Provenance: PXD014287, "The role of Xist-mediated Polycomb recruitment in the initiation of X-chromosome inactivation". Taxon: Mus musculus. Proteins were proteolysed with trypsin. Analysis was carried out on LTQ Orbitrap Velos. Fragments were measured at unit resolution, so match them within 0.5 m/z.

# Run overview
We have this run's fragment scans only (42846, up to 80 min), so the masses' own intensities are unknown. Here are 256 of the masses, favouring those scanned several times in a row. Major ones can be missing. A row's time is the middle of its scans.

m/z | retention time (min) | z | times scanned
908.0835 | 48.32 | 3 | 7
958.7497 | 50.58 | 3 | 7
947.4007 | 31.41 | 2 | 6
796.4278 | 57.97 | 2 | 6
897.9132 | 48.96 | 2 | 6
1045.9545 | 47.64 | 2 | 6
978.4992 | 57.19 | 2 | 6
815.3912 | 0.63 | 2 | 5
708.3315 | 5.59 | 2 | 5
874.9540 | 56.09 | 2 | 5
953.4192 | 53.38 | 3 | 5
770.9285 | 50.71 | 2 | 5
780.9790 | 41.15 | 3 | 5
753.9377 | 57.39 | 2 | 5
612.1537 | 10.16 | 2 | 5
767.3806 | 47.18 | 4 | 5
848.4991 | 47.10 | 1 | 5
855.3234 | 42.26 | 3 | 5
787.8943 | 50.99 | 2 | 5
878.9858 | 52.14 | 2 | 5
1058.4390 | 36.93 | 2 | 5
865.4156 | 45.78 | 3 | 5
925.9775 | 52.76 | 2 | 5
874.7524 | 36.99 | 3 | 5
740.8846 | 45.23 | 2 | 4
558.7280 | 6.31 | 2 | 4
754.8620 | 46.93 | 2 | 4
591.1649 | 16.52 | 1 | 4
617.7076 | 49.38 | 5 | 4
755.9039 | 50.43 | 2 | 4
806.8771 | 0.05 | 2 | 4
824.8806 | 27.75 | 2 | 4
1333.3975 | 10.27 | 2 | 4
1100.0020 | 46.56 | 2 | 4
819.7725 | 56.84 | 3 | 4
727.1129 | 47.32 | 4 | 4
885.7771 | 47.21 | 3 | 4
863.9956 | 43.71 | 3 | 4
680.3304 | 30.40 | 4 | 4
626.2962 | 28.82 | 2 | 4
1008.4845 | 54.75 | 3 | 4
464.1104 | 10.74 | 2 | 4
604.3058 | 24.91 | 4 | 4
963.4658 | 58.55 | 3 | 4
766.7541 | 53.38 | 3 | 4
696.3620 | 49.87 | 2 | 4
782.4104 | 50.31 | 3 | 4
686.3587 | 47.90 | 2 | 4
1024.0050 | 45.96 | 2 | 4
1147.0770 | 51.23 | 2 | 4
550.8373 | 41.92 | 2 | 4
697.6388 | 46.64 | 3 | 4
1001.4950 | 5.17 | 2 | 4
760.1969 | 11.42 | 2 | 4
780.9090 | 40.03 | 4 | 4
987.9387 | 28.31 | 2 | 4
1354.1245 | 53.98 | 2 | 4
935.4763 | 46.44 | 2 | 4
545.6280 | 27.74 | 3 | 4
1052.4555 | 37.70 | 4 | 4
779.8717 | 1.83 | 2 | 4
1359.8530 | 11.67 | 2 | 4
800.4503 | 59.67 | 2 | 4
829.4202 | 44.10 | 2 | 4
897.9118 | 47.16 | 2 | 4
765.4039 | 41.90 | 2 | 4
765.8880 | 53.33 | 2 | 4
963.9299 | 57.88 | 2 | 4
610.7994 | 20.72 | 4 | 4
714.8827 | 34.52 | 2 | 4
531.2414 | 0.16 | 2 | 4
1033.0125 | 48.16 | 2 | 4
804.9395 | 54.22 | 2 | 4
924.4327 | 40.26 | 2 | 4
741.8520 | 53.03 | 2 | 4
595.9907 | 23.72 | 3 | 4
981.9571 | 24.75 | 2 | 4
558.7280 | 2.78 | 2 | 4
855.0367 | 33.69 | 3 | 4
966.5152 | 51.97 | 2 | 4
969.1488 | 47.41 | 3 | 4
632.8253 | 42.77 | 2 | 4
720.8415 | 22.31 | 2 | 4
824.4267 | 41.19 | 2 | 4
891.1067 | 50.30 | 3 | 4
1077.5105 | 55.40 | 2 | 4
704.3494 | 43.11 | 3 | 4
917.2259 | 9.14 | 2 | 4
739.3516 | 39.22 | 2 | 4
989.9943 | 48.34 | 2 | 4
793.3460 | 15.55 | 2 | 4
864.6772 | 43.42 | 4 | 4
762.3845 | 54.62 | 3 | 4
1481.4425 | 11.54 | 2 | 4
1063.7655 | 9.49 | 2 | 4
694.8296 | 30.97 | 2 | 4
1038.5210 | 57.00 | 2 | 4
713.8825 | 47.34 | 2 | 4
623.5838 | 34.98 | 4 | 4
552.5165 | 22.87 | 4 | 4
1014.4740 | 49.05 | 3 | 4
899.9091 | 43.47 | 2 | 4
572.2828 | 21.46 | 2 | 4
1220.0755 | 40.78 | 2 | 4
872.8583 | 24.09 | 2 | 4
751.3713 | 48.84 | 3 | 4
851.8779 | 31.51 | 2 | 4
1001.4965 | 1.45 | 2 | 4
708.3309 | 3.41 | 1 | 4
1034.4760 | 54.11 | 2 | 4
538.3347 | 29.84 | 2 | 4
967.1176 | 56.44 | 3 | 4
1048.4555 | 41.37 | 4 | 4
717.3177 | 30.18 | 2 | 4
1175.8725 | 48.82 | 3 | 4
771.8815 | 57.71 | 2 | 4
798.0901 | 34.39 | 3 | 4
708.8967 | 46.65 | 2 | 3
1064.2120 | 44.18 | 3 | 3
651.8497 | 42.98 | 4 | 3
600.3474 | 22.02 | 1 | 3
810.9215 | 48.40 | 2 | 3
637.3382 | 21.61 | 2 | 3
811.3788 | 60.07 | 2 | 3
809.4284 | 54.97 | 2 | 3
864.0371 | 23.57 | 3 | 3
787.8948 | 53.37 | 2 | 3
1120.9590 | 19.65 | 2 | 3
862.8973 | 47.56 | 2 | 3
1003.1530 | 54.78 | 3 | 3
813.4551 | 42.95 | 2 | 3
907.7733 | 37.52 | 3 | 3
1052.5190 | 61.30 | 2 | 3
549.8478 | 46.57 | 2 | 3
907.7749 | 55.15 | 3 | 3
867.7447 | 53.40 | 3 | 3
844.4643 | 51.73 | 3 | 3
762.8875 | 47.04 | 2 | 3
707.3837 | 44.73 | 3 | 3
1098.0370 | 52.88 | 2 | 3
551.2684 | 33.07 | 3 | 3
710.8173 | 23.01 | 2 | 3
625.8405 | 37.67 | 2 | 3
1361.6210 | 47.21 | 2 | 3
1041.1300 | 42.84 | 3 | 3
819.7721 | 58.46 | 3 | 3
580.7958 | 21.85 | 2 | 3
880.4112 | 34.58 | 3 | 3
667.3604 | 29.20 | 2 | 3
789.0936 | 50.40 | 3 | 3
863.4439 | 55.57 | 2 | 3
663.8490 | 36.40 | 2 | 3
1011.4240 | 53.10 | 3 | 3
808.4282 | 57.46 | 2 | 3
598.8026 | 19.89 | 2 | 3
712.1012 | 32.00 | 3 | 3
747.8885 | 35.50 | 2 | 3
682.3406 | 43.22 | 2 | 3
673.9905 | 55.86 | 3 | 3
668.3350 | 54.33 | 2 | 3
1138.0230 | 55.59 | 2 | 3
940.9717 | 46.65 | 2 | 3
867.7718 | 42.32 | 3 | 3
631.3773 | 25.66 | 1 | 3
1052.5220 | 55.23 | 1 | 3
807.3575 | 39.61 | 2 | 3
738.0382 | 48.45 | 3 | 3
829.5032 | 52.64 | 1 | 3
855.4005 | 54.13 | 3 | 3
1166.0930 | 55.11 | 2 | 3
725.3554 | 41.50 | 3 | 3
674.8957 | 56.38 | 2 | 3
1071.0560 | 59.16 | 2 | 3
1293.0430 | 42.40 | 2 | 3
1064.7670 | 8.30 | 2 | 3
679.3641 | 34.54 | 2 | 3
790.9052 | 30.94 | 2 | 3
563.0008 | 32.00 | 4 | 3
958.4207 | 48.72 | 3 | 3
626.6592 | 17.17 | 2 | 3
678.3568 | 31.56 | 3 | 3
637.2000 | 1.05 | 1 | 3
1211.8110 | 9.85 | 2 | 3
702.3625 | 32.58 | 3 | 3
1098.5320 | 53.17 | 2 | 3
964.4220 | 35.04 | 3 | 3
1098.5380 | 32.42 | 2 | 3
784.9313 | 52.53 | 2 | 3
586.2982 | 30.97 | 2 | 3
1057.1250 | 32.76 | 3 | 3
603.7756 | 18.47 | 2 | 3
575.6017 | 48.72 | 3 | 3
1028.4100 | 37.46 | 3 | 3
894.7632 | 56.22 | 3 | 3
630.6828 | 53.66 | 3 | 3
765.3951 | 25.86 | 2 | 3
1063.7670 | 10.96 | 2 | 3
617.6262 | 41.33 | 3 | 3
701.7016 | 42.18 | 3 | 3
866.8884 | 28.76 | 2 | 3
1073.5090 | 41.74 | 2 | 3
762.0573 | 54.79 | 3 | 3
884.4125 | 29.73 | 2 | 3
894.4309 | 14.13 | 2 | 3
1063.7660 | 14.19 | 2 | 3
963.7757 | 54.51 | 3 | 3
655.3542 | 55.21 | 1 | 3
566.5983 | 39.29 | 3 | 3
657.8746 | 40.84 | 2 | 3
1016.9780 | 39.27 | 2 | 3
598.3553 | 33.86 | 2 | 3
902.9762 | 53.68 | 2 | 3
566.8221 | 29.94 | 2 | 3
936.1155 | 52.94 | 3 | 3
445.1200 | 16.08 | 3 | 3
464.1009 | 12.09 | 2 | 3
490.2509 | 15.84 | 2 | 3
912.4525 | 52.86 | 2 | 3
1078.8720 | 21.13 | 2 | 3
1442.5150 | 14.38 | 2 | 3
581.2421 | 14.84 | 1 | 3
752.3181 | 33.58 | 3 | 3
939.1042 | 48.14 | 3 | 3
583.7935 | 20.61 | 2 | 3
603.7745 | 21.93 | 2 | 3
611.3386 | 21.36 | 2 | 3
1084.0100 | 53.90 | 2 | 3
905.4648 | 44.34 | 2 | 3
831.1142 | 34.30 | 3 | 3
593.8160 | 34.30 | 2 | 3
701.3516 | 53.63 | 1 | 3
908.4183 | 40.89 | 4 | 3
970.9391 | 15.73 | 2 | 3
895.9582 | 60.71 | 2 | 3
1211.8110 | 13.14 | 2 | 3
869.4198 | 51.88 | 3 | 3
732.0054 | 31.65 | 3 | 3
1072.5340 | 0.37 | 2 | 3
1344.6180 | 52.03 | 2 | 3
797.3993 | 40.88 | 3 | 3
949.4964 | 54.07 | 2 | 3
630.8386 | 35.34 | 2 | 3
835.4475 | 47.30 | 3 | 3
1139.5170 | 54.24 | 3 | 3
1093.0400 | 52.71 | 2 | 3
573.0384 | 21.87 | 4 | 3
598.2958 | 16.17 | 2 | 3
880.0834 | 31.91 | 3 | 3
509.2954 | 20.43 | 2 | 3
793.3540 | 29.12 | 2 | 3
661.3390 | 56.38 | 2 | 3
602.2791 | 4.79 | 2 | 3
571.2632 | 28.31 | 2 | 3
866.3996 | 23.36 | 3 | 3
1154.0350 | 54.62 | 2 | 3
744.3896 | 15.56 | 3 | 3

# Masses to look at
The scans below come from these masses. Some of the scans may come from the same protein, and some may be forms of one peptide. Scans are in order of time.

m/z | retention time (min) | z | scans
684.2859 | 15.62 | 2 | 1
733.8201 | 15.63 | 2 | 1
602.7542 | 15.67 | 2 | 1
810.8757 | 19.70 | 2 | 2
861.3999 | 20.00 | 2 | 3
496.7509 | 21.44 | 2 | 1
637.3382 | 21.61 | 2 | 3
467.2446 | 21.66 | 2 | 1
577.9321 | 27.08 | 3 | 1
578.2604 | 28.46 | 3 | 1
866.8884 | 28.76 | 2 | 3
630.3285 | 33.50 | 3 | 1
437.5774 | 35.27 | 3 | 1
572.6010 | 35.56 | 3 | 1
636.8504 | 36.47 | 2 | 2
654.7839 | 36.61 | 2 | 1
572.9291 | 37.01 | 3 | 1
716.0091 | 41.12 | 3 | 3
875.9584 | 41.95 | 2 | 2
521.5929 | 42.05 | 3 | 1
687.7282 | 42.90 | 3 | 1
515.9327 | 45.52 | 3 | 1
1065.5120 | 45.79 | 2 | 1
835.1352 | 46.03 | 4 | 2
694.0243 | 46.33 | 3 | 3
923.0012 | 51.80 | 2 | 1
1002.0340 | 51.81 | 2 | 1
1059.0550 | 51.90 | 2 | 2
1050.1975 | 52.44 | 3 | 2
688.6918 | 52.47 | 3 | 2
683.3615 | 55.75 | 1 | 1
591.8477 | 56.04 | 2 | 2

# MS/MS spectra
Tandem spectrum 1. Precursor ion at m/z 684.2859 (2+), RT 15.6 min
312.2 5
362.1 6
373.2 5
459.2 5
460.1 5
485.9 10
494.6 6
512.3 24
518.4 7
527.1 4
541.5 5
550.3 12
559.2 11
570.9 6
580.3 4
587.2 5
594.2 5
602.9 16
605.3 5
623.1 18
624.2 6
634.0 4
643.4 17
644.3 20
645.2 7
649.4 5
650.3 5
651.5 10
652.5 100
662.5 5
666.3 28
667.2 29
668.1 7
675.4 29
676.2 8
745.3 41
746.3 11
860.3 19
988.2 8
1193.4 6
Plausible peptides:
1) YSEQDTGQM(ox)HR | 0.99
From: Pyruvate carboxylase, mitochondrial (Pc, Q05920)
Matched peaks: 312.2 [y2]; 362.1 [b3-H2O]; 373.2 [y6(2+)]; 459.2 [y3]; 494.6 [y8(2+)]; 550.3 [y9-H2O(2+)]; 559.2 [y9(2+)]; 587.2 [y4]; 602.9 [y10(2+)]; 605.3 [b5-H2O]; 623.1 [b5]; 624.2 [b5 M+1]; 644.3 [y5]; 645.2 [y5 M+1]; 675.4 [precursor-H2O(2+)]; 745.3 [y6]; 746.3 [y6 M+1]; 860.3 [y7]; 988.2 [y8]; 1193.4 [b10]

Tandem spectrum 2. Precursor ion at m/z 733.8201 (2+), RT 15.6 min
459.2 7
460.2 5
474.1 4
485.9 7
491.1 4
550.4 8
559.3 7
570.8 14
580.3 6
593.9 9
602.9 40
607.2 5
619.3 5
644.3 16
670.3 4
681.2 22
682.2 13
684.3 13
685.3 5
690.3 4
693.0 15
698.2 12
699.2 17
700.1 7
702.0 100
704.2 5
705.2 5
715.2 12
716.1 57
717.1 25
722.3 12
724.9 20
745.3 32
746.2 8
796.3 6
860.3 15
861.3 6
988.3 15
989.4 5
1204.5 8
Against scan 1, the neutral mass is about 99.07 Da heavier. Recurring here: that scan's y3, y5, y6, y7, y8, y9(2+) and y10(2+). Moved by the same mass: that scan's b5 to 722.3 (b6 here).
Plausible peptides:
1) VYSEQDTGQM(ox)HR | 0.99
From: Pyruvate carboxylase, mitochondrial (Pc, Q05920)
Matched peaks: 459.2 [y3]; 559.3 [y9(2+)]; 593.9 [y10-H2O(2+)]; 602.9 [y10(2+)]; 607.2 [b5]; 644.3 [y5]; 684.3 [y11(2+)]; 704.2 [b6-H2O]; 722.3 [b6]; 724.9 [precursor-H2O(2+)]; 745.3 [y6]; 746.2 [y6 M+1]; 860.3 [y7]; 861.3 [y7 M+1]; 988.3 [y8]; 989.4 [y8 M+1]; 1204.5 [y10]

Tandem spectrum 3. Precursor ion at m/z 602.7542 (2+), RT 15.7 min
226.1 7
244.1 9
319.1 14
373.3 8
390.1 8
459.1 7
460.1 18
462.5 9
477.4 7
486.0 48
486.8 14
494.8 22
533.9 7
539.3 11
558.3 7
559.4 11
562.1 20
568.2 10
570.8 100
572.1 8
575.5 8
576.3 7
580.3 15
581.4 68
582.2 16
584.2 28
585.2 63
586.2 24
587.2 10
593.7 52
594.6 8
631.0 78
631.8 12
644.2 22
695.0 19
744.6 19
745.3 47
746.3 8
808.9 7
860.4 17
Against scan 1, the neutral mass is about 163.06 Da lighter. Recurring here: scan 1's y3, y5, y6, y6(2+), y7, y8(2+) and y9(2+). Shifted by that mass: scan 1's b5 to 460.1 (b4 here).
Plausible peptides:
1) SEQDTGQM(ox)HR | 0.99
From: Pyruvate carboxylase, mitochondrial (Pc, Q05920)
Matched peaks: 373.3 [y6(2+)]; 459.1 [y3]; 460.1 [b4]; 494.8 [y8(2+)]; 559.4 [y9(2+)]; 593.7 [precursor-H2O(2+)]; 644.2 [y5]; 745.3 [y6]; 746.3 [b7]; 860.4 [y7]

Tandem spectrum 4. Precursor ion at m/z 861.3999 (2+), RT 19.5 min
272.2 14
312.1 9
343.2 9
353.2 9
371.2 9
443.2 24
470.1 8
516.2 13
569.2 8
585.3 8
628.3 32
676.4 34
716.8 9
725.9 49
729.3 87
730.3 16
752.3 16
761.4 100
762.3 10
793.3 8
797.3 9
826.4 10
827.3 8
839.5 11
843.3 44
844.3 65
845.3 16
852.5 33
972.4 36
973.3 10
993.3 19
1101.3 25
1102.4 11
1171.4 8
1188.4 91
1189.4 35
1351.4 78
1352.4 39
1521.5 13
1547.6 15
Plausible peptides:
1) TVAVYSEQDTGQMHR | 0.99
From: Pyruvate carboxylase, mitochondrial (Pc, Q05920)
Matched peaks: 272.2 [b3]; 312.1 [y2]; 343.2 [a4]; 353.2 [b4-H2O]; 371.2 [b4]; 443.2 [y3]; 516.2 [b5-H2O]; 628.3 [y5]; 676.4 [y11(2+)]; 716.8 [y12-H2O(2+)]; 725.9 [y12(2+)]; 729.3 [y6]; 730.3 [y6 M+1]; 752.3 [y13-H2O(2+)]; 761.4 [y13(2+)]; 826.4 [y7-H2O]; 844.3 [y7]; 845.3 [y7 M+1]; 852.5 [precursor-H2O(2+)]; 972.4 [y8]; 973.3 [y8 M+1]; 993.3 [b9]; 1101.3 [y9]; 1102.4 [y9 M+1]; 1171.4 [y10-NH3]; 1188.4 [y10]; 1189.4 [y10 M+1]; 1351.4 [y11]; 1352.4 [y11 M+1]; 1521.5 [y13]; 1547.6 [b14]

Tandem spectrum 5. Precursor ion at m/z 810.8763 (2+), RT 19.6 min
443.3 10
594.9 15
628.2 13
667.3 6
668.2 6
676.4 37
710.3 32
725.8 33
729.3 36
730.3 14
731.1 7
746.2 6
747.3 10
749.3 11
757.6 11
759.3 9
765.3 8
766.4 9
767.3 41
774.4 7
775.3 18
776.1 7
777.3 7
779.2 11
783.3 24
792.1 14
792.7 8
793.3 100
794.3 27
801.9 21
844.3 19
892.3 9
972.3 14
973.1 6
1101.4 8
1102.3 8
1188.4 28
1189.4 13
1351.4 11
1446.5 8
Relative to scan 4, the neutral mass is about 101.05 Da lighter. The peaks in common include that scan's y6, y7, y8, y9, y10, y11, y11(2+) and y12(2+). Shifted by that mass: scan 4's b9 to 892.3 (b8 here), b14 to 1446.5 (b13 here).
Plausible peptides:
1) VAVYSEQDTGQMHR | 0.99
From: Pyruvate carboxylase, mitochondrial (Pc, Q05920)
Matched peaks: 443.3 [y3]; 594.9 [y10(2+)]; 628.2 [y5]; 667.3 [y11-H2O(2+)]; 676.4 [y11(2+)]; 725.8 [y12(2+)]; 729.3 [y6]; 730.3 [y6 M+1]; 749.3 [a7]; 759.3 [b7-H2O]; 777.3 [b7]; 801.9 [precursor-H2O(2+)]; 844.3 [y7]; 892.3 [b8]; 972.3 [y8]; 973.1 [y8 M+1]; 1101.4 [y9]; 1188.4 [y10]; 1189.4 [y10 M+1]; 1351.4 [y11]; 1446.5 [b13]

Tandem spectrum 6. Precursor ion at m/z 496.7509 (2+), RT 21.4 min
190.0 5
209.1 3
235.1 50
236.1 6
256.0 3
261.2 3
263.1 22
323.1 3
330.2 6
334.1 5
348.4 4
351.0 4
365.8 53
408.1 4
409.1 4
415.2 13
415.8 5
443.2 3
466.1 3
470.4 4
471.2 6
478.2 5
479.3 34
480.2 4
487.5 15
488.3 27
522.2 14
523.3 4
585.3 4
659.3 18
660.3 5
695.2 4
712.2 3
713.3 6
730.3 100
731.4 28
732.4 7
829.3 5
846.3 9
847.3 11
Plausible peptides:
1) YVAHNFNK | 0.99
From: Pyruvate carboxylase, mitochondrial (Pc, Q05920)
Matched peaks: 235.1 [a2]; 261.2 [y2]; 263.1 [b2]; 330.2 [y5(2+)]; 334.1 [b3]; 365.8 [y6(2+)]; 408.1 [y3]; 415.2 [y7(2+)]; 443.2 [a4]; 471.2 [b4]; 487.5 [precursor-H2O(2+)]; 522.2 [y4]; 523.3 [y4 M+1]; 585.3 [b5]; 659.3 [y5]; 660.3 [y5 M+1]; 713.3 [y6-NH3]; 730.3 [y6]; 731.4 [y6 M+1]; 846.3 [b7]

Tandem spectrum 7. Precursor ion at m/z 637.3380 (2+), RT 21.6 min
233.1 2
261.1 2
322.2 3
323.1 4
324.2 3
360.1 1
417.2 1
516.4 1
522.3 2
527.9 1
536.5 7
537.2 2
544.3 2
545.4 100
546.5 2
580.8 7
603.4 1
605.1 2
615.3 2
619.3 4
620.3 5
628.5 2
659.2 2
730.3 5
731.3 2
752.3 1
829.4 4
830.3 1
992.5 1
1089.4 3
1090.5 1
Against scan 6, the neutral mass is about 281.17 Da heavier. Recurring here: scan 6's y2, y4, y5 and y6. Shifted by that mass: scan 6's b2 to 544.3 (b5 here), b3 to 615.3 (b6 here), b4 to 752.3 (b7 here).
Plausible peptides:
1) IAPYVAHNFNK | 0.99
From: Pyruvate carboxylase, mitochondrial (Pc, Q05920)
Matched peaks: 261.1 [y2]; 522.3 [y4]; 544.3 [b5]; 545.4 [y9(2+)]; 580.8 [y10(2+)]; 615.3 [b6]; 659.2 [y5]; 730.3 [y6]; 731.3 [y6 M+1]; 752.3 [b7]; 829.4 [y7]; 830.3 [y7 M+1]; 1089.4 [y9]; 1090.5 [y9 M+1]

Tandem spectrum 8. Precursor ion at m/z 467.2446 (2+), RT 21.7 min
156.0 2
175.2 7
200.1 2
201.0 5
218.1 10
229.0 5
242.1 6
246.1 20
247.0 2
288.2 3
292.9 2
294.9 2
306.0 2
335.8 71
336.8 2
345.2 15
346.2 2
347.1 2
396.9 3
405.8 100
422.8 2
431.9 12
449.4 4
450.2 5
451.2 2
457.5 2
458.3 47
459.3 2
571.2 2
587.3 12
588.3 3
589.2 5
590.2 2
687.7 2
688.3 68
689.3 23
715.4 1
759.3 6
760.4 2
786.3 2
Plausible peptides:
1) AC(pam)TELGIR | 0.99
From: Pyruvate carboxylase, mitochondrial (Pc, Q05920)
Matched peaks: 175.2 [y1]; 218.1 [a2]; 229.0 [b2-NH3]; 246.1 [b2]; 288.2 [y2]; 335.8 [y6-H2O(2+)]; 345.2 [y3]; 431.9 [y7(2+)]; 571.2 [b5-H2O]; 587.3 [y5]; 588.3 [y5 M+1]; 589.2 [b5]; 590.2 [b5 M+1]; 688.3 [y6]; 689.3 [y6 M+1]; 759.3 [b7]; 760.4 [b7 M+1]

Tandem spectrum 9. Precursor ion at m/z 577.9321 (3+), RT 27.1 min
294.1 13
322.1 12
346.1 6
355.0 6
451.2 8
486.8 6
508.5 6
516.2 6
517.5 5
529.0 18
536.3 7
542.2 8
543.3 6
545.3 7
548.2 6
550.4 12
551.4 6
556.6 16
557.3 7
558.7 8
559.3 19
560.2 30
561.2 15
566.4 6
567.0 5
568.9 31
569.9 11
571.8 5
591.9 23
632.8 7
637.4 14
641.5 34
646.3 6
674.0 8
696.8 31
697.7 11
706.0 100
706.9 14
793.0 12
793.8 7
Plausible peptides:
1) FC(pam)EVAKENGM(ox)DVFR | 0.99
From: Pyruvate carboxylase, mitochondrial (Pc, Q05920)
Matched peaks: 294.1 [a2]; 322.1 [b2 or y2]; 451.2 [b3]; 516.2 [b9-H2O(2+)]; 529.0 [y13(3+)]; 536.3 [y4]; 556.6 [y9(2+)]; 591.9 [y10(2+)]; 641.5 [y11(2+)]; 696.8 [b12-H2O(2+) or y12-H2O(2+)]; 706.0 [y12(2+) or b12(2+)]; 793.0 [y13(2+)]

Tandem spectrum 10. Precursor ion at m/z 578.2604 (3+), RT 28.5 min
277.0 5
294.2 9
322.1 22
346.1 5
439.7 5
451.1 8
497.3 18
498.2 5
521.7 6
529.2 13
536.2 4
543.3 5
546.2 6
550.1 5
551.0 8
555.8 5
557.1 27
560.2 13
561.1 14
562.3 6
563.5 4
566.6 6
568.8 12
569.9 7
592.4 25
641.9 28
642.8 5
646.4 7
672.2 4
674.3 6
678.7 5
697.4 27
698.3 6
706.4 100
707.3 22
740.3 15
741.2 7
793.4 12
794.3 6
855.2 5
Against scan 9, this peptide measures about 0.98 Da heavier. Shared peaks include that scan's b3, y4, y11(2+), y13(2+) and y13(3+).
Plausible peptides:
1) FC(pam)EVAKEN(deam)GM(ox)DVFR | 0.98
From: Pyruvate carboxylase, mitochondrial (Pc, Q05920)
Matched peaks: 294.2 [a2]; 322.1 [y2 or b2]; 439.7 [b7(2+)]; 451.1 [b3]; 497.3 [b8(2+)]; 529.2 [y13(3+)]; 536.2 [y4]; 550.1 [b4]; 557.1 [y9(2+)]; 592.4 [y10(2+)]; 641.9 [y11(2+)]; 697.4 [b12-H2O(2+) or y12-H2O(2+)]; 706.4 [y12(2+) or b12(2+)]; 740.3 [y6]; 741.2 [y6 M+1]; 793.4 [y13(2+)]; 855.2 [y7]

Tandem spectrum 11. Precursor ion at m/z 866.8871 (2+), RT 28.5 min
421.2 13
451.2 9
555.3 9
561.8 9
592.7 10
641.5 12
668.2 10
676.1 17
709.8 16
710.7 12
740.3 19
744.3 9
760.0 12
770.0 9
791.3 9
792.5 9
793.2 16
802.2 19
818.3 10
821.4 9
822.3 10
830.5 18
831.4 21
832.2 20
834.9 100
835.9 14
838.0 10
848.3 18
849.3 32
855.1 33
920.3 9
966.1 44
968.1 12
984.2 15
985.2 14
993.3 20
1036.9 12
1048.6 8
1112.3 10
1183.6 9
The same neutral mass as scan 10, at another charge and at about the same time. The peaks in common include that scan's b3, y6, y7 and y13(2+).
Plausible peptides:
1) FC(pam)EVAKEN(deam)GM(ox)DVFR | 0.99
From: Pyruvate carboxylase, mitochondrial (Pc, Q05920)
Matched peaks: 421.2 [y3]; 451.2 [b3]; 740.3 [y6]; 793.2 [y13(2+)]; 855.1 [y7]; 984.2 [y8]; 993.3 [b8]; 1112.3 [y9]; 1183.6 [y10]

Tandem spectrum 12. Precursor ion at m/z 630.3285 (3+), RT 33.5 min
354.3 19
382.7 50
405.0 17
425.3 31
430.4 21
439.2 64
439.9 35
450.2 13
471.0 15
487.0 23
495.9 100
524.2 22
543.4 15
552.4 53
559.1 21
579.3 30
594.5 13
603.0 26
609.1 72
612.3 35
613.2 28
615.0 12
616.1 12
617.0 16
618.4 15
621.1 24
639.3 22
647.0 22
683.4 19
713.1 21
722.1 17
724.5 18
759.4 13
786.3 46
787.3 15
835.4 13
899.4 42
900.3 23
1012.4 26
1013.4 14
Plausible peptides:
1) AVRN(deam)HQGLLLM(ox)DTTFR | 0.90
From: Pyruvate carboxylase, mitochondrial (Pc, Q05920)
Matched peaks: 354.3 [b6(2+)]; 382.7 [b7(2+)]; 430.4 [b8-H2O(2+)]; 439.2 [b8(2+)]; 450.2 [y7(2+) or b12-H2O(3+)]; 495.9 [b9(2+)]; 524.2 [y4]; 543.4 [b10-H2O(2+)]; 552.4 [b10(2+)]; 579.3 [b5]; 639.3 [y5]; 683.4 [b12(2+)]; 724.5 [y12(2+)]; 786.3 [y6]; 787.3 [y6 M+1]; 899.4 [y7]; 900.3 [y7 M+1]; 1012.4 [y8]; 1013.4 [y8 M+1]

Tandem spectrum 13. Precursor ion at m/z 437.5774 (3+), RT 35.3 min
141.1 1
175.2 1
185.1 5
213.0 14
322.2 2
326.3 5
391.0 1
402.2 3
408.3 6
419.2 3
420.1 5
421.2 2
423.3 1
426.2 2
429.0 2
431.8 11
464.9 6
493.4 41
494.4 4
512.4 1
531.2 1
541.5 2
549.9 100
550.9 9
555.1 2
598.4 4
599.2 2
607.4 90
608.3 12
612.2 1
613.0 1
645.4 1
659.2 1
Plausible peptides:
1) PDLGLRQENIR | 0.99
From: Pyruvate carboxylase, mitochondrial (Pc, Q05920)
Matched peaks: 185.1 [a2]; 213.0 [b2]; 326.3 [b3]; 402.2 [y3]; 408.3 [y6(2+)]; 431.8 [precursor-H2O(3+)]; 464.9 [y7(2+)]; 493.4 [y8(2+)]; 549.9 [y9(2+)]; 598.4 [y10-H2O(2+)]; 607.4 [y10(2+)]

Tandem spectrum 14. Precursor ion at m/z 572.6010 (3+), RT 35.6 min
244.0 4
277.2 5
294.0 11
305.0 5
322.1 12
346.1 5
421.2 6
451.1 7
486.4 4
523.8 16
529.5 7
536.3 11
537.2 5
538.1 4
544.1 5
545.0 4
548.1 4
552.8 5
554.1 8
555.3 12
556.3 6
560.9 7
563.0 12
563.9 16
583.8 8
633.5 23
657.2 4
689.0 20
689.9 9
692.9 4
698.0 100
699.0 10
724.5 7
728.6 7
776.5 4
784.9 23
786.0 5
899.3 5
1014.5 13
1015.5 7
Relative to scan 9, this peptide measures about 15.99 Da lighter. Recurring here: scan 9's b3 and y4. Shifted by that mass, divided by the ion's charge: scan 9's y10(2+) to 583.8, y11(2+) to 633.5, y13(2+) to 784.9, y13(3+) to 523.8.
Plausible peptides:
1) FC(pam)EVAKENGMDVFR | 0.99
From: Pyruvate carboxylase, mitochondrial (Pc, Q05920)
Matched peaks: 294.0 [a2]; 322.1 [y2 or b2]; 421.2 [y3]; 451.1 [b3]; 523.8 [y13(3+)]; 536.3 [y4]; 583.8 [y10(2+)]; 633.5 [y11(2+)]; 689.0 [b12-H2O(2+) or y12-H2O(2+)]; 698.0 [y12(2+) or b12(2+)]; 784.9 [y13(2+)]

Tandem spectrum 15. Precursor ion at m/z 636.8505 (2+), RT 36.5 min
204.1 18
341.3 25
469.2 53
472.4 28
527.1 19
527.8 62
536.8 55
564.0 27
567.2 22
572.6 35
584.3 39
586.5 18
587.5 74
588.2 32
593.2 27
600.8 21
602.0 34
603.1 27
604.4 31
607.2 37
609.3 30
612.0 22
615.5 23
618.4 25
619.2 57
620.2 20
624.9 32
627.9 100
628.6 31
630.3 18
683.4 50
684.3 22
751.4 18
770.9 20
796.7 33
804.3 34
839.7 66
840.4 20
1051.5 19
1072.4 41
Plausible peptides:
1) TVEFLVDKHGK | 0.99
From: Pyruvate carboxylase, mitochondrial (Pc, Q05920)
Matched peaks: 204.1 [y2]; 341.3 [y3]; 469.2 [y4]; 472.4 [y8(2+)]; 536.8 [y9(2+)]; 564.0 [b10(2+)]; 567.2 [y5-NH3]; 584.3 [y5]; 586.5 [y10(2+)]; 627.9 [precursor-H2O(2+)]; 628.6 [precursor-NH3(2+)]; 683.4 [y6]; 684.3 [y6 M+1]; 796.7 [y7]; 804.3 [b7]; 1051.5 [b9-H2O]; 1072.4 [y9]

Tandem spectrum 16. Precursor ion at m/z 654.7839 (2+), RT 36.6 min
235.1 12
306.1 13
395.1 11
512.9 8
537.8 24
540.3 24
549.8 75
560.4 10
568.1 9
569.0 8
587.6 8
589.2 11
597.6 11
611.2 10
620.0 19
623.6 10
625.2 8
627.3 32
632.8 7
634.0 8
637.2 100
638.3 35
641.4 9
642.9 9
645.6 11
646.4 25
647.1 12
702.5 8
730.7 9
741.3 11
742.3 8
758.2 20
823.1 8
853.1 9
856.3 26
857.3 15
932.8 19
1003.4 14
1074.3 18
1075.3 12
Plausible peptides:
1) YAAFDC(pam)TATM(ox)K | 0.99
From: Pyruvate carboxylase, mitochondrial (Pc, Q05920)
Matched peaks: 235.1 [b2]; 306.1 [b3]; 395.1 [y3]; 537.8 [y9(2+)]; 568.1 [b5]; 645.6 [precursor-H2O(2+)]; 741.3 [y6]; 856.3 [y7]; 857.3 [y7 M+1]; 1003.4 [y8]; 1074.3 [y9]; 1075.3 [y9 M+1]

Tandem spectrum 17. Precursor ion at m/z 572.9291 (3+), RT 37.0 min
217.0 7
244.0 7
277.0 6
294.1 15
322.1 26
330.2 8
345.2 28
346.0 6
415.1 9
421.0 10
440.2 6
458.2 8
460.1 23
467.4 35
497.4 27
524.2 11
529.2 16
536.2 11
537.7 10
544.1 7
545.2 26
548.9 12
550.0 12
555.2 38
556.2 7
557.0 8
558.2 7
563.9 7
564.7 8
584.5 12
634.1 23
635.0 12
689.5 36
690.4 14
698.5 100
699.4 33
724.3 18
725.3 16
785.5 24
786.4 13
Relative to scan 10, the neutral mass is about 15.99 Da lighter. Recurring here: scan 10's b4, b7(2+), b8(2+) and y4. Moved by the same mass, divided by the ion's charge: scan 10's y6 to 724.3, y9(2+) to 548.9, y10(2+) to 584.5, y11(2+) to 634.1, y13(2+) to 785.5.
Plausible peptides:
1) FC(pam)EVAKEN(deam)GMDVFR | 0.90
From: Pyruvate carboxylase, mitochondrial (Pc, Q05920)
Matched peaks: 294.1 [a2]; 322.1 [y2 or b2]; 421.0 [y3]; 440.2 [b7(2+)]; 497.4 [b8(2+)]; 536.2 [y4]; 548.9 [y9(2+)]; 550.0 [b4]; 584.5 [y10(2+)]; 634.1 [y11(2+)]; 698.5 [y12(2+) or b12(2+)]; 724.3 [y6]; 785.5 [y13(2+)]

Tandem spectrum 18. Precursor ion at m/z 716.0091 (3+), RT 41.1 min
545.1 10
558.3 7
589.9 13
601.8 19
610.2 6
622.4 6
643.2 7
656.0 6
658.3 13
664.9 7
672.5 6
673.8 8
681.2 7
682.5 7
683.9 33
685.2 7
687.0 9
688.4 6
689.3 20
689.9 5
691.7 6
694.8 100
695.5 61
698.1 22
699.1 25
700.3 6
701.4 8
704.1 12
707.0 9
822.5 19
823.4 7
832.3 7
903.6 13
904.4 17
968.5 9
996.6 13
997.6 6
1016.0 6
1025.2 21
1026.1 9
Plausible peptides:
1) PGGQYTNLHFQAHSM(ox)GLGSK | 0.90
From: Pyruvate carboxylase, mitochondrial (Pc, Q05920)
Matched peaks: 558.3 [b10(2+)]; 589.9 [y11(2+)]; 622.4 [b11(2+)]; 658.3 [b12(2+) or y12(2+)]; 683.9 [y19(3+)]; 695.5 [y7]; 701.4 [b7-NH3]; 822.5 [y15(2+)]; 832.3 [y8]; 903.6 [y9]; 968.5 [b9]; 996.6 [y18(2+)]; 1025.2 [y19(2+)]

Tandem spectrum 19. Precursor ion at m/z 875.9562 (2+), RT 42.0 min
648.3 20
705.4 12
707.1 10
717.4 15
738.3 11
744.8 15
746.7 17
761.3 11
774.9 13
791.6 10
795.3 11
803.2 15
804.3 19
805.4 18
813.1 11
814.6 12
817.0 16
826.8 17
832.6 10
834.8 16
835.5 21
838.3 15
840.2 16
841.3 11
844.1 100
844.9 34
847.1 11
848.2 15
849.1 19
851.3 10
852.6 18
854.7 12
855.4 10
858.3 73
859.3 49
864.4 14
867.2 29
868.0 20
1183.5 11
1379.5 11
Plausible peptides: unidentified

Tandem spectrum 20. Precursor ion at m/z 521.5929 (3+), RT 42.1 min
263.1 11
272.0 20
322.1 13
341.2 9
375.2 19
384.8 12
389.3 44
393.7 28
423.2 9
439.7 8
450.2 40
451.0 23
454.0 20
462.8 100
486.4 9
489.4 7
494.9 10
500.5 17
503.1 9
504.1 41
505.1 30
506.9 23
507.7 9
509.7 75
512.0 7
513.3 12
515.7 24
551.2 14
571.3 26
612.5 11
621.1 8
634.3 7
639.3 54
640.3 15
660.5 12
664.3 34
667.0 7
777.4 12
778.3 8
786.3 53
Against scan 12, the neutral mass is about 326.21 Da lighter. The peaks in common include scan 12's y5 and y6. Shifted by that mass, divided by the ion's charge: that scan's b10(2+) to 389.3 (b7(2+) here).
Plausible peptides:
1) N(deam)HQGLLLM(ox)DTTFR | 0.75
2) NHQ(deam)GLLLM(ox)DTTFR | 0.20
From: Pyruvate carboxylase, mitochondrial (Pc, Q05920)
Matched peaks, assuming the first: 322.1 [y2]; 384.8 [y6-H2O(2+)]; 389.3 [b7(2+)]; 393.7 [y6(2+)]; 423.2 [y3]; 450.2 [y7(2+)]; 462.8 [b8(2+)]; 506.9 [y8(2+)]; 515.7 [precursor-H2O(3+)]; 551.2 [b5]; 639.3 [y5]; 640.3 [y5 M+1]; 664.3 [b6]; 777.4 [b7]; 778.3 [b7 M+1]; 786.3 [y6]

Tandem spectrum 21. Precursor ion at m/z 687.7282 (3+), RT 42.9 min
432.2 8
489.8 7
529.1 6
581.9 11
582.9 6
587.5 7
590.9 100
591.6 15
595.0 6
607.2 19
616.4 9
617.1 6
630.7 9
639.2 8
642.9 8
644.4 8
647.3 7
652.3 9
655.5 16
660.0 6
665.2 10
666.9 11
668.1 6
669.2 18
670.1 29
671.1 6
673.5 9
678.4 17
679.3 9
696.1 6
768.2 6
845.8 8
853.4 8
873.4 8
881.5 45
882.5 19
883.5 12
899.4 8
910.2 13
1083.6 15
Plausible peptides:
1) IEGRPGASLPPLNLKELEK | 0.90
From: Pyruvate carboxylase, mitochondrial (Pc, Q05920)
Matched peaks: 489.8 [b10(2+)]; 590.9 [y10(2+)]; 595.0 [b12(2+)]; 607.2 [y17(3+)]; 639.2 [b18(3+) or y11-NH3(2+)]; 642.9 [b13-H2O(2+)]; 647.3 [y11(2+)]; 652.3 [b13(2+)]; 768.2 [b8]; 873.4 [y7]; 881.5 [b9 or y16(2+)]; 910.2 [y17(2+)]; 1083.6 [y9]

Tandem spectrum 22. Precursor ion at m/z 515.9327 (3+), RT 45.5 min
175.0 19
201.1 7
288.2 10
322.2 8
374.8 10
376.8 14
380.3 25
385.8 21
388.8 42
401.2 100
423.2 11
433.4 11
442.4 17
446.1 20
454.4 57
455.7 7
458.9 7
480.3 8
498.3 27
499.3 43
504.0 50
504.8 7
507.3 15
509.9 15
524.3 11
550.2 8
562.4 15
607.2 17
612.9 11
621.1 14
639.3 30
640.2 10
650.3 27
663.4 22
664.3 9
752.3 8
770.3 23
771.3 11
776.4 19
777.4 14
Plausible peptides:
1) NHQGLLLMDTTFR | 0.99
From: Pyruvate carboxylase, mitochondrial (Pc, Q05920)
Matched peaks: 175.0 [y1]; 322.2 [y2]; 385.8 [y6(2+)]; 388.8 [b7(2+)]; 423.2 [y3]; 442.4 [y7(2+)]; 454.4 [b8(2+)]; 499.3 [y8(2+)]; 507.3 [y4-NH3]; 509.9 [precursor-H2O(3+)]; 524.3 [y4]; 550.2 [b5]; 562.4 [b10(2+)]; 612.9 [b11(2+)]; 639.3 [y5]; 640.2 [y5 M+1]; 663.4 [b6]; 664.3 [b6 M+1]; 770.3 [y6]; 771.3 [y6 M+1]; 776.4 [b7]

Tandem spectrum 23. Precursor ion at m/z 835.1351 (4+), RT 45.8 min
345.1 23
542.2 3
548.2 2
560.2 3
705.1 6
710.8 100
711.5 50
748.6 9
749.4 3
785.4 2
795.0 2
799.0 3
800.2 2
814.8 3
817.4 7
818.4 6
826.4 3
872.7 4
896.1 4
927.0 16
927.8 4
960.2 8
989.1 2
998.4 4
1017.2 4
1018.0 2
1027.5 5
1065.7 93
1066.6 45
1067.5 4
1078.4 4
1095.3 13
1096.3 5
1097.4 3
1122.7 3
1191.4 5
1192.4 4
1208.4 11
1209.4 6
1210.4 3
Plausible peptides:
1) SGNSDVYENEIPGGQYTNLHFQAHSMGLGSK | 0.90
From: Pyruvate carboxylase, mitochondrial (Pc, Q05920)
Matched peaks: 542.2 [b6-H2O]; 560.2 [b6]; 710.8 [y20(3+)]; 748.6 [y21(3+)]; 896.1 [y16(2+)]; 927.0 [y25(3+)]; 960.2 [y17(2+) or y26(3+)]; 1017.2 [y19(2+)]; 1065.7 [y20(2+)]; 1095.3 [b10]; 1096.3 [b10 M+1]; 1191.4 [b11-NH3]; 1192.4 [b11-NH3 M+1]; 1208.4 [b11]; 1209.4 [b11 M+1]

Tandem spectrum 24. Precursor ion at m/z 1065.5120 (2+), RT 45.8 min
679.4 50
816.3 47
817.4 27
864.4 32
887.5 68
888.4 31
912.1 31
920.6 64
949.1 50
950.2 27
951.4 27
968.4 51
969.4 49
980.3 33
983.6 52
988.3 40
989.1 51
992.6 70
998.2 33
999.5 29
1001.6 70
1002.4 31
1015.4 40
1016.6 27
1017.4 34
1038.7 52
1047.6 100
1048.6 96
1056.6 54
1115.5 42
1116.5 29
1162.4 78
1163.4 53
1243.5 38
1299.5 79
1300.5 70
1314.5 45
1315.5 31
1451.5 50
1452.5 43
Relative to scan 18, the neutral mass is about 16.00 Da lighter. The peaks in common include scan 18's b9. Moved by the same mass: that scan's y7 to 679.4, y8 to 816.3, y9 to 887.5.
Plausible peptides:
1) PGGQYTNLHFQAHSMGLGSK | 0.99
From: Pyruvate carboxylase, mitochondrial (Pc, Q05920)
Matched peaks: 679.4 [y7]; 816.3 [y8]; 817.4 [y8 M+1]; 887.5 [y9]; 888.4 [y9 M+1]; 968.4 [b9]; 1015.4 [y10]; 1016.6 [y10 M+1]; 1056.6 [precursor-H2O(2+)]; 1115.5 [b10]; 1116.5 [b10 M+1]; 1162.4 [y11]; 1163.4 [y11 M+1]; 1243.5 [b11]; 1299.5 [y12]; 1300.5 [y12 M+1]; 1314.5 [b12]; 1315.5 [b12 M+1]; 1451.5 [b13]; 1452.5 [b13 M+1]

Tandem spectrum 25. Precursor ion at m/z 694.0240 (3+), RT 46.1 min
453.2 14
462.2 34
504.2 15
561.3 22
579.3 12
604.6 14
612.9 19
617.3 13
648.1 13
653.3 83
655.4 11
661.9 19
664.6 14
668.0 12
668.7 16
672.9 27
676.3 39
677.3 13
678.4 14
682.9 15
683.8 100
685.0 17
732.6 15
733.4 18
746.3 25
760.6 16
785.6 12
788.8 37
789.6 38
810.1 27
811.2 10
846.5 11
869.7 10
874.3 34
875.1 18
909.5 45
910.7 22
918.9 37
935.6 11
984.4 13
Plausible peptides:
1) DM(ox)AGLLKPAAC(pam)TM(ox)LVSSLR | 0.99
From: Pyruvate carboxylase, mitochondrial (Pc, Q05920)
Matched peaks: 462.2 [y4]; 504.2 [b5]; 561.3 [y5]; 617.3 [b6]; 668.7 [y12(2+)]; 732.6 [y13(2+)]; 760.6 [b14(2+)]; 788.8 [y14(2+)]; 810.1 [b15(2+)]; 874.3 [y16(2+)]; 909.5 [y17(2+)]; 984.4 [b10]

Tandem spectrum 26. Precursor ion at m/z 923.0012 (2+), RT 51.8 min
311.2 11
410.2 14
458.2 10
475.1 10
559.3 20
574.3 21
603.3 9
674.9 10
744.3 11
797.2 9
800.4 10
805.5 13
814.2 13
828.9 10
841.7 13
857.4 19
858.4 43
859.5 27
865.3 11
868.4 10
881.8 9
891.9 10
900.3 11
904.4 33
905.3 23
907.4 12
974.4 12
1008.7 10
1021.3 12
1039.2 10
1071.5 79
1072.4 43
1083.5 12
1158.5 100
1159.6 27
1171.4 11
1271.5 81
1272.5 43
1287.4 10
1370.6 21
Plausible peptides:
1) AFQGAVISPHYDSLLVK | 0.99
From: Pyruvate carboxylase, mitochondrial (Pc, Q05920)
Matched peaks: 458.2 [b5-NH3]; 475.1 [b5]; 559.3 [y5]; 574.3 [b6]; 800.4 [b15(2+)]; 814.2 [y15(2+)]; 974.4 [y8]; 1071.5 [y9]; 1072.4 [y9 M+1]; 1158.5 [y10]; 1159.6 [y10 M+1]; 1171.4 [b11]; 1271.5 [y11]; 1272.5 [y11 M+1]; 1370.6 [y12]

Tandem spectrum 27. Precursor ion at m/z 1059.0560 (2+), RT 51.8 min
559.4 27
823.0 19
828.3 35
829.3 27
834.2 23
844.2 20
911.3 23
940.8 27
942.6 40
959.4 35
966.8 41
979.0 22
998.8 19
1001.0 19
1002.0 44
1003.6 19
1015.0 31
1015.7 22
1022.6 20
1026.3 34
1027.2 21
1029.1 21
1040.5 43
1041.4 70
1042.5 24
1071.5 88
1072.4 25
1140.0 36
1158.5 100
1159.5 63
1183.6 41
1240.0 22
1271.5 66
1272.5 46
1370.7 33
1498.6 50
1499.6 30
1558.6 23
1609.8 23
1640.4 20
Relative to scan 26, the neutral mass is about 272.11 Da heavier. Shared peaks include that scan's y5, y9, y10, y11 and y12.
Plausible peptides:
1) NASAFQGAVISPHYDSLLVK | 0.90
From: Pyruvate carboxylase, mitochondrial (Pc, Q05920)
Matched peaks: 559.4 [y5]; 828.3 [b9-H2O]; 959.4 [b10]; 966.8 [y18(2+)]; 1002.0 [y19(2+)]; 1071.5 [y9]; 1072.4 [y9 M+1]; 1158.5 [y10]; 1159.5 [y10 M+1]; 1271.5 [y11]; 1272.5 [y11 M+1]; 1370.7 [y12]; 1498.6 [y14]; 1499.6 [y14 M+1]; 1558.6 [b15]; 1609.8 [y15-NH3]

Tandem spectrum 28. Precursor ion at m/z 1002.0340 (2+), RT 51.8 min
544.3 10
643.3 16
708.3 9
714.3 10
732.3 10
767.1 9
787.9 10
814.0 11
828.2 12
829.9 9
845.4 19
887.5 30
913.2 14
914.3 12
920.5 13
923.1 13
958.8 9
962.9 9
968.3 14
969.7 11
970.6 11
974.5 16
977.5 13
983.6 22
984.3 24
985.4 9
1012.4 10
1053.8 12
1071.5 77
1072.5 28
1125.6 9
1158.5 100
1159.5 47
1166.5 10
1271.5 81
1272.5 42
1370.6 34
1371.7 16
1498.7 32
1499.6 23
Against scan 27, the neutral mass is about 114.04 Da lighter. Shared peaks include scan 27's y9, y10, y11, y12 and y14. Shifted by that mass: scan 27's b10 to 845.4 (b9 here).
Plausible peptides:
1) ASAFQGAVISPHYDSLLVK | 0.99
From: Pyruvate carboxylase, mitochondrial (Pc, Q05920)
Matched peaks: 714.3 [b8-H2O]; 732.3 [b8]; 814.0 [y15(2+)]; 845.4 [b9]; 887.5 [y16(2+)]; 923.1 [y17(2+)]; 974.5 [y8]; 1012.4 [b11-NH3]; 1071.5 [y9]; 1072.5 [y9 M+1]; 1158.5 [y10]; 1159.5 [y10 M+1]; 1166.5 [b12]; 1271.5 [y11]; 1272.5 [y11 M+1]; 1370.6 [y12]; 1371.7 [y12 M+1]; 1498.7 [y14]; 1499.6 [y14 M+1]

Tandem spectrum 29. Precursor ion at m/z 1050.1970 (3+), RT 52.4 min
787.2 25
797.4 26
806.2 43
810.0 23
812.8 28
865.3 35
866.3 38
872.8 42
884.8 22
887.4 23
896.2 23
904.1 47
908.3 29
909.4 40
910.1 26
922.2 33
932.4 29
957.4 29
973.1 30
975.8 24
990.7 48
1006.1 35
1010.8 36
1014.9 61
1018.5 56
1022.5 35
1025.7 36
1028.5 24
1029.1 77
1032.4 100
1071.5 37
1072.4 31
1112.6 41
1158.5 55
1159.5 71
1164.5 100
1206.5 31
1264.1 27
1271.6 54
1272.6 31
Against scan 27, this peptide measures about 1031.47 Da heavier. The peaks in common include that scan's y9, y10 and y11.
Plausible peptides:
1) SGEGM(ox)GIRLDNASAFQGAVISPHYDSLLVK | 0.60
2) other | 0.40
From: Pyruvate carboxylase, mitochondrial (Pc, Q05920), if the peptide is right
Matched peaks: 787.2 [b8-NH3]; 887.4 [y16(2+)]; 957.4 [y8-NH3 or y18-H2O(2+)]; 1032.4 [b10]; 1071.5 [y9]; 1072.4 [y9 M+1]; 1158.5 [y10]; 1271.6 [y11]; 1272.6 [y11 M+1]

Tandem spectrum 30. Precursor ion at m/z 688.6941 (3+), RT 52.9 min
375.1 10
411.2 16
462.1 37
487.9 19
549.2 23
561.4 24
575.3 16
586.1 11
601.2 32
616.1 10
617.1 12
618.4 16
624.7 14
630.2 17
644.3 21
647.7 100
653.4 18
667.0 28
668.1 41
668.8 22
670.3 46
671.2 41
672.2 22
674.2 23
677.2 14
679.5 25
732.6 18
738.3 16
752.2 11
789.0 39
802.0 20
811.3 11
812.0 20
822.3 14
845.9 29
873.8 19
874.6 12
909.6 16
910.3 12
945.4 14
Relative to scan 25, this peptide measures about 15.99 Da lighter. The peaks in common include that scan's y4, y5, y13(2+), y14(2+), y16(2+) and y17(2+). Moved by the same mass, divided by the ion's charge: that scan's b5 to 487.9, b6 to 601.2, b14(2+) to 752.2, b15(2+) to 802.0.
Plausible peptides:
1) DMAGLLKPAAC(pam)TM(ox)LVSSLR | 0.99
From: Pyruvate carboxylase, mitochondrial (Pc, Q05920)
Matched peaks: 375.1 [y3]; 411.2 [y7(2+)]; 462.1 [y4]; 487.9 [b5]; 549.2 [y9(2+)]; 561.4 [y5]; 601.2 [b6]; 668.1 [y12(2+)]; 674.2 [y6]; 732.6 [y13(2+)]; 752.2 [b14(2+)]; 789.0 [y14(2+)]; 802.0 [b15(2+)]; 845.9 [y15(2+) or b16(2+)]; 873.8 [y16(2+)]; 909.6 [y17(2+)]; 945.4 [b18(2+)]

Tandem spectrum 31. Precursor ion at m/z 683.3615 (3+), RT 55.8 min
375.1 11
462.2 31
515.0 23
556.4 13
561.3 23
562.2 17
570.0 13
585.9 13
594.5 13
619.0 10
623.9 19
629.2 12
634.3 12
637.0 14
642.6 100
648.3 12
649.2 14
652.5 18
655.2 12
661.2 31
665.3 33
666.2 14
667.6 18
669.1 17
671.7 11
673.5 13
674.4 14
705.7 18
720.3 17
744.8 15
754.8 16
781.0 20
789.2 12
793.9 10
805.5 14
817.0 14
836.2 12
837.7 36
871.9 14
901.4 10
Compared with scan 30, the neutral mass is about 16.00 Da lighter. Recurring here: that scan's y4, y5 and y6. Shifted by that mass, divided by the ion's charge: that scan's b15(2+) to 793.9, y14(2+) to 781.0.
Plausible peptides:
1) DMAGLLKPAAC(pam)TMLVSSLR | 0.90
From: Pyruvate carboxylase, mitochondrial (Pc, Q05920)
Matched peaks: 375.1 [b4 or y3]; 462.2 [y4]; 561.3 [y5]; 674.4 [y6]; 781.0 [y14(2+)]; 793.9 [b15(2+)]; 805.5 [y7]; 837.7 [y15(2+) or b16(2+)]

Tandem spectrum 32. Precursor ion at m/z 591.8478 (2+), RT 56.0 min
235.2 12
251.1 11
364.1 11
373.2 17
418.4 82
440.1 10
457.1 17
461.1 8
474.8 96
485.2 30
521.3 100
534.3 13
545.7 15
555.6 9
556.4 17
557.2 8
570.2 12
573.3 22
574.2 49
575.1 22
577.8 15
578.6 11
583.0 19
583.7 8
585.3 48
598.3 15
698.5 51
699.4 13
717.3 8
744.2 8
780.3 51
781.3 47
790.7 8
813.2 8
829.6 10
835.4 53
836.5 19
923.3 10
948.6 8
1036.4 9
Plausible peptides:
1) AYLHIPDIIK | 0.99
From: Pyruvate carboxylase, mitochondrial (Pc, Q05920)
Matched peaks: 235.2 [b2]; 373.2 [y3]; 418.4 [y7(2+)]; 474.8 [y8(2+)]; 485.2 [b4]; 556.4 [y9(2+)]; 583.0 [precursor-H2O(2+)]; 585.3 [y5]; 598.3 [b5]; 698.5 [y6]; 699.4 [y6 M+1]; 835.4 [y7]; 836.5 [y7 M+1]; 948.6 [y8]

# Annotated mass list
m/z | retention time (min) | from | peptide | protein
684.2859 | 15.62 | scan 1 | YSEQDTGQM(ox)HR | Pc
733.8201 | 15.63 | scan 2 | VYSEQDTGQM(ox)HR | Pc
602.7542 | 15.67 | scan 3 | SEQDTGQM(ox)HR | Pc
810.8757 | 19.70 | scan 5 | VAVYSEQDTGQMHR | Pc
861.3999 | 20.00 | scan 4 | TVAVYSEQDTGQMHR | Pc
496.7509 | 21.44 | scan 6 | YVAHNFNK | Pc
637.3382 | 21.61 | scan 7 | IAPYVAHNFNK | Pc
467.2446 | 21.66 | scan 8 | AC(pam)TELGIR | Pc
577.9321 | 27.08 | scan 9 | FC(pam)EVAKENGM(ox)DVFR | Pc
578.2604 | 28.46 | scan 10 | FC(pam)EVAKEN(deam)GM(ox)DVFR | Pc
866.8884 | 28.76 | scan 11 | FC(pam)EVAKEN(deam)GM(ox)DVFR | Pc
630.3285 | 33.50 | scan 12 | AVRN(deam)HQGLLLM(ox)DTTFR | Pc
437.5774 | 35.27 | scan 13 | PDLGLRQENIR | Pc
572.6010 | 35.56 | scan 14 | FC(pam)EVAKENGMDVFR | Pc
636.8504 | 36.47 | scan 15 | TVEFLVDKHGK | Pc
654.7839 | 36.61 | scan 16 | YAAFDC(pam)TATM(ox)K | Pc
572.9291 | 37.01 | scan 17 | FC(pam)EVAKEN(deam)GMDVFR | Pc
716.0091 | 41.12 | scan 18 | PGGQYTNLHFQAHSM(ox)GLGSK | Pc
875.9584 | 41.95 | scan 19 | unknown | -
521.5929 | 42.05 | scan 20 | N(deam)HQGLLLM(ox)DTTFR (site uncertain) | Pc
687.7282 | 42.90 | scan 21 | IEGRPGASLPPLNLKELEK | Pc
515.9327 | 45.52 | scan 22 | NHQGLLLMDTTFR | Pc
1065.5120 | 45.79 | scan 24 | PGGQYTNLHFQAHSMGLGSK | Pc
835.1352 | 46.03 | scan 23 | SGNSDVYENEIPGGQYTNLHFQAHSMGLGSK | Pc
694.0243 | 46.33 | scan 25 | DM(ox)AGLLKPAAC(pam)TM(ox)LVSSLR | Pc
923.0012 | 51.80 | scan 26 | AFQGAVISPHYDSLLVK | Pc
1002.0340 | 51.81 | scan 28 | ASAFQGAVISPHYDSLLVK | Pc
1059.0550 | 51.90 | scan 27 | NASAFQGAVISPHYDSLLVK | Pc
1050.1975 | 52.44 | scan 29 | SGEGM(ox)GIRLDNASAFQGAVISPHYDSLLVK (uncertain) | Pc, if the peptide is right
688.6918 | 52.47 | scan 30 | DMAGLLKPAAC(pam)TM(ox)LVSSLR | Pc
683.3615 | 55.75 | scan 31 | DMAGLLKPAAC(pam)TMLVSSLR | Pc
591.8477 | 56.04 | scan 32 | AYLHIPDIIK | Pc

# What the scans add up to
- Scans 1, 2, 3, 4, 5, 6, 7, 8, 9, 10, 11, 12, 13, 14, 15, 16, 17, 18, 20, 21, 22, 23, 24, 25, 26, 27, 28, 30, 31 and 32: 22 peptides of Pyruvate carboxylase, mitochondrial (Pc, Q05920). These scans cover residues 55-77, 95-104, 309-319, 358-368, 409-428, 556-571, 590-600, 662-675, 742-760, 845-886 and 974-992 of its 1178 residues. Scan 29 may belong here too.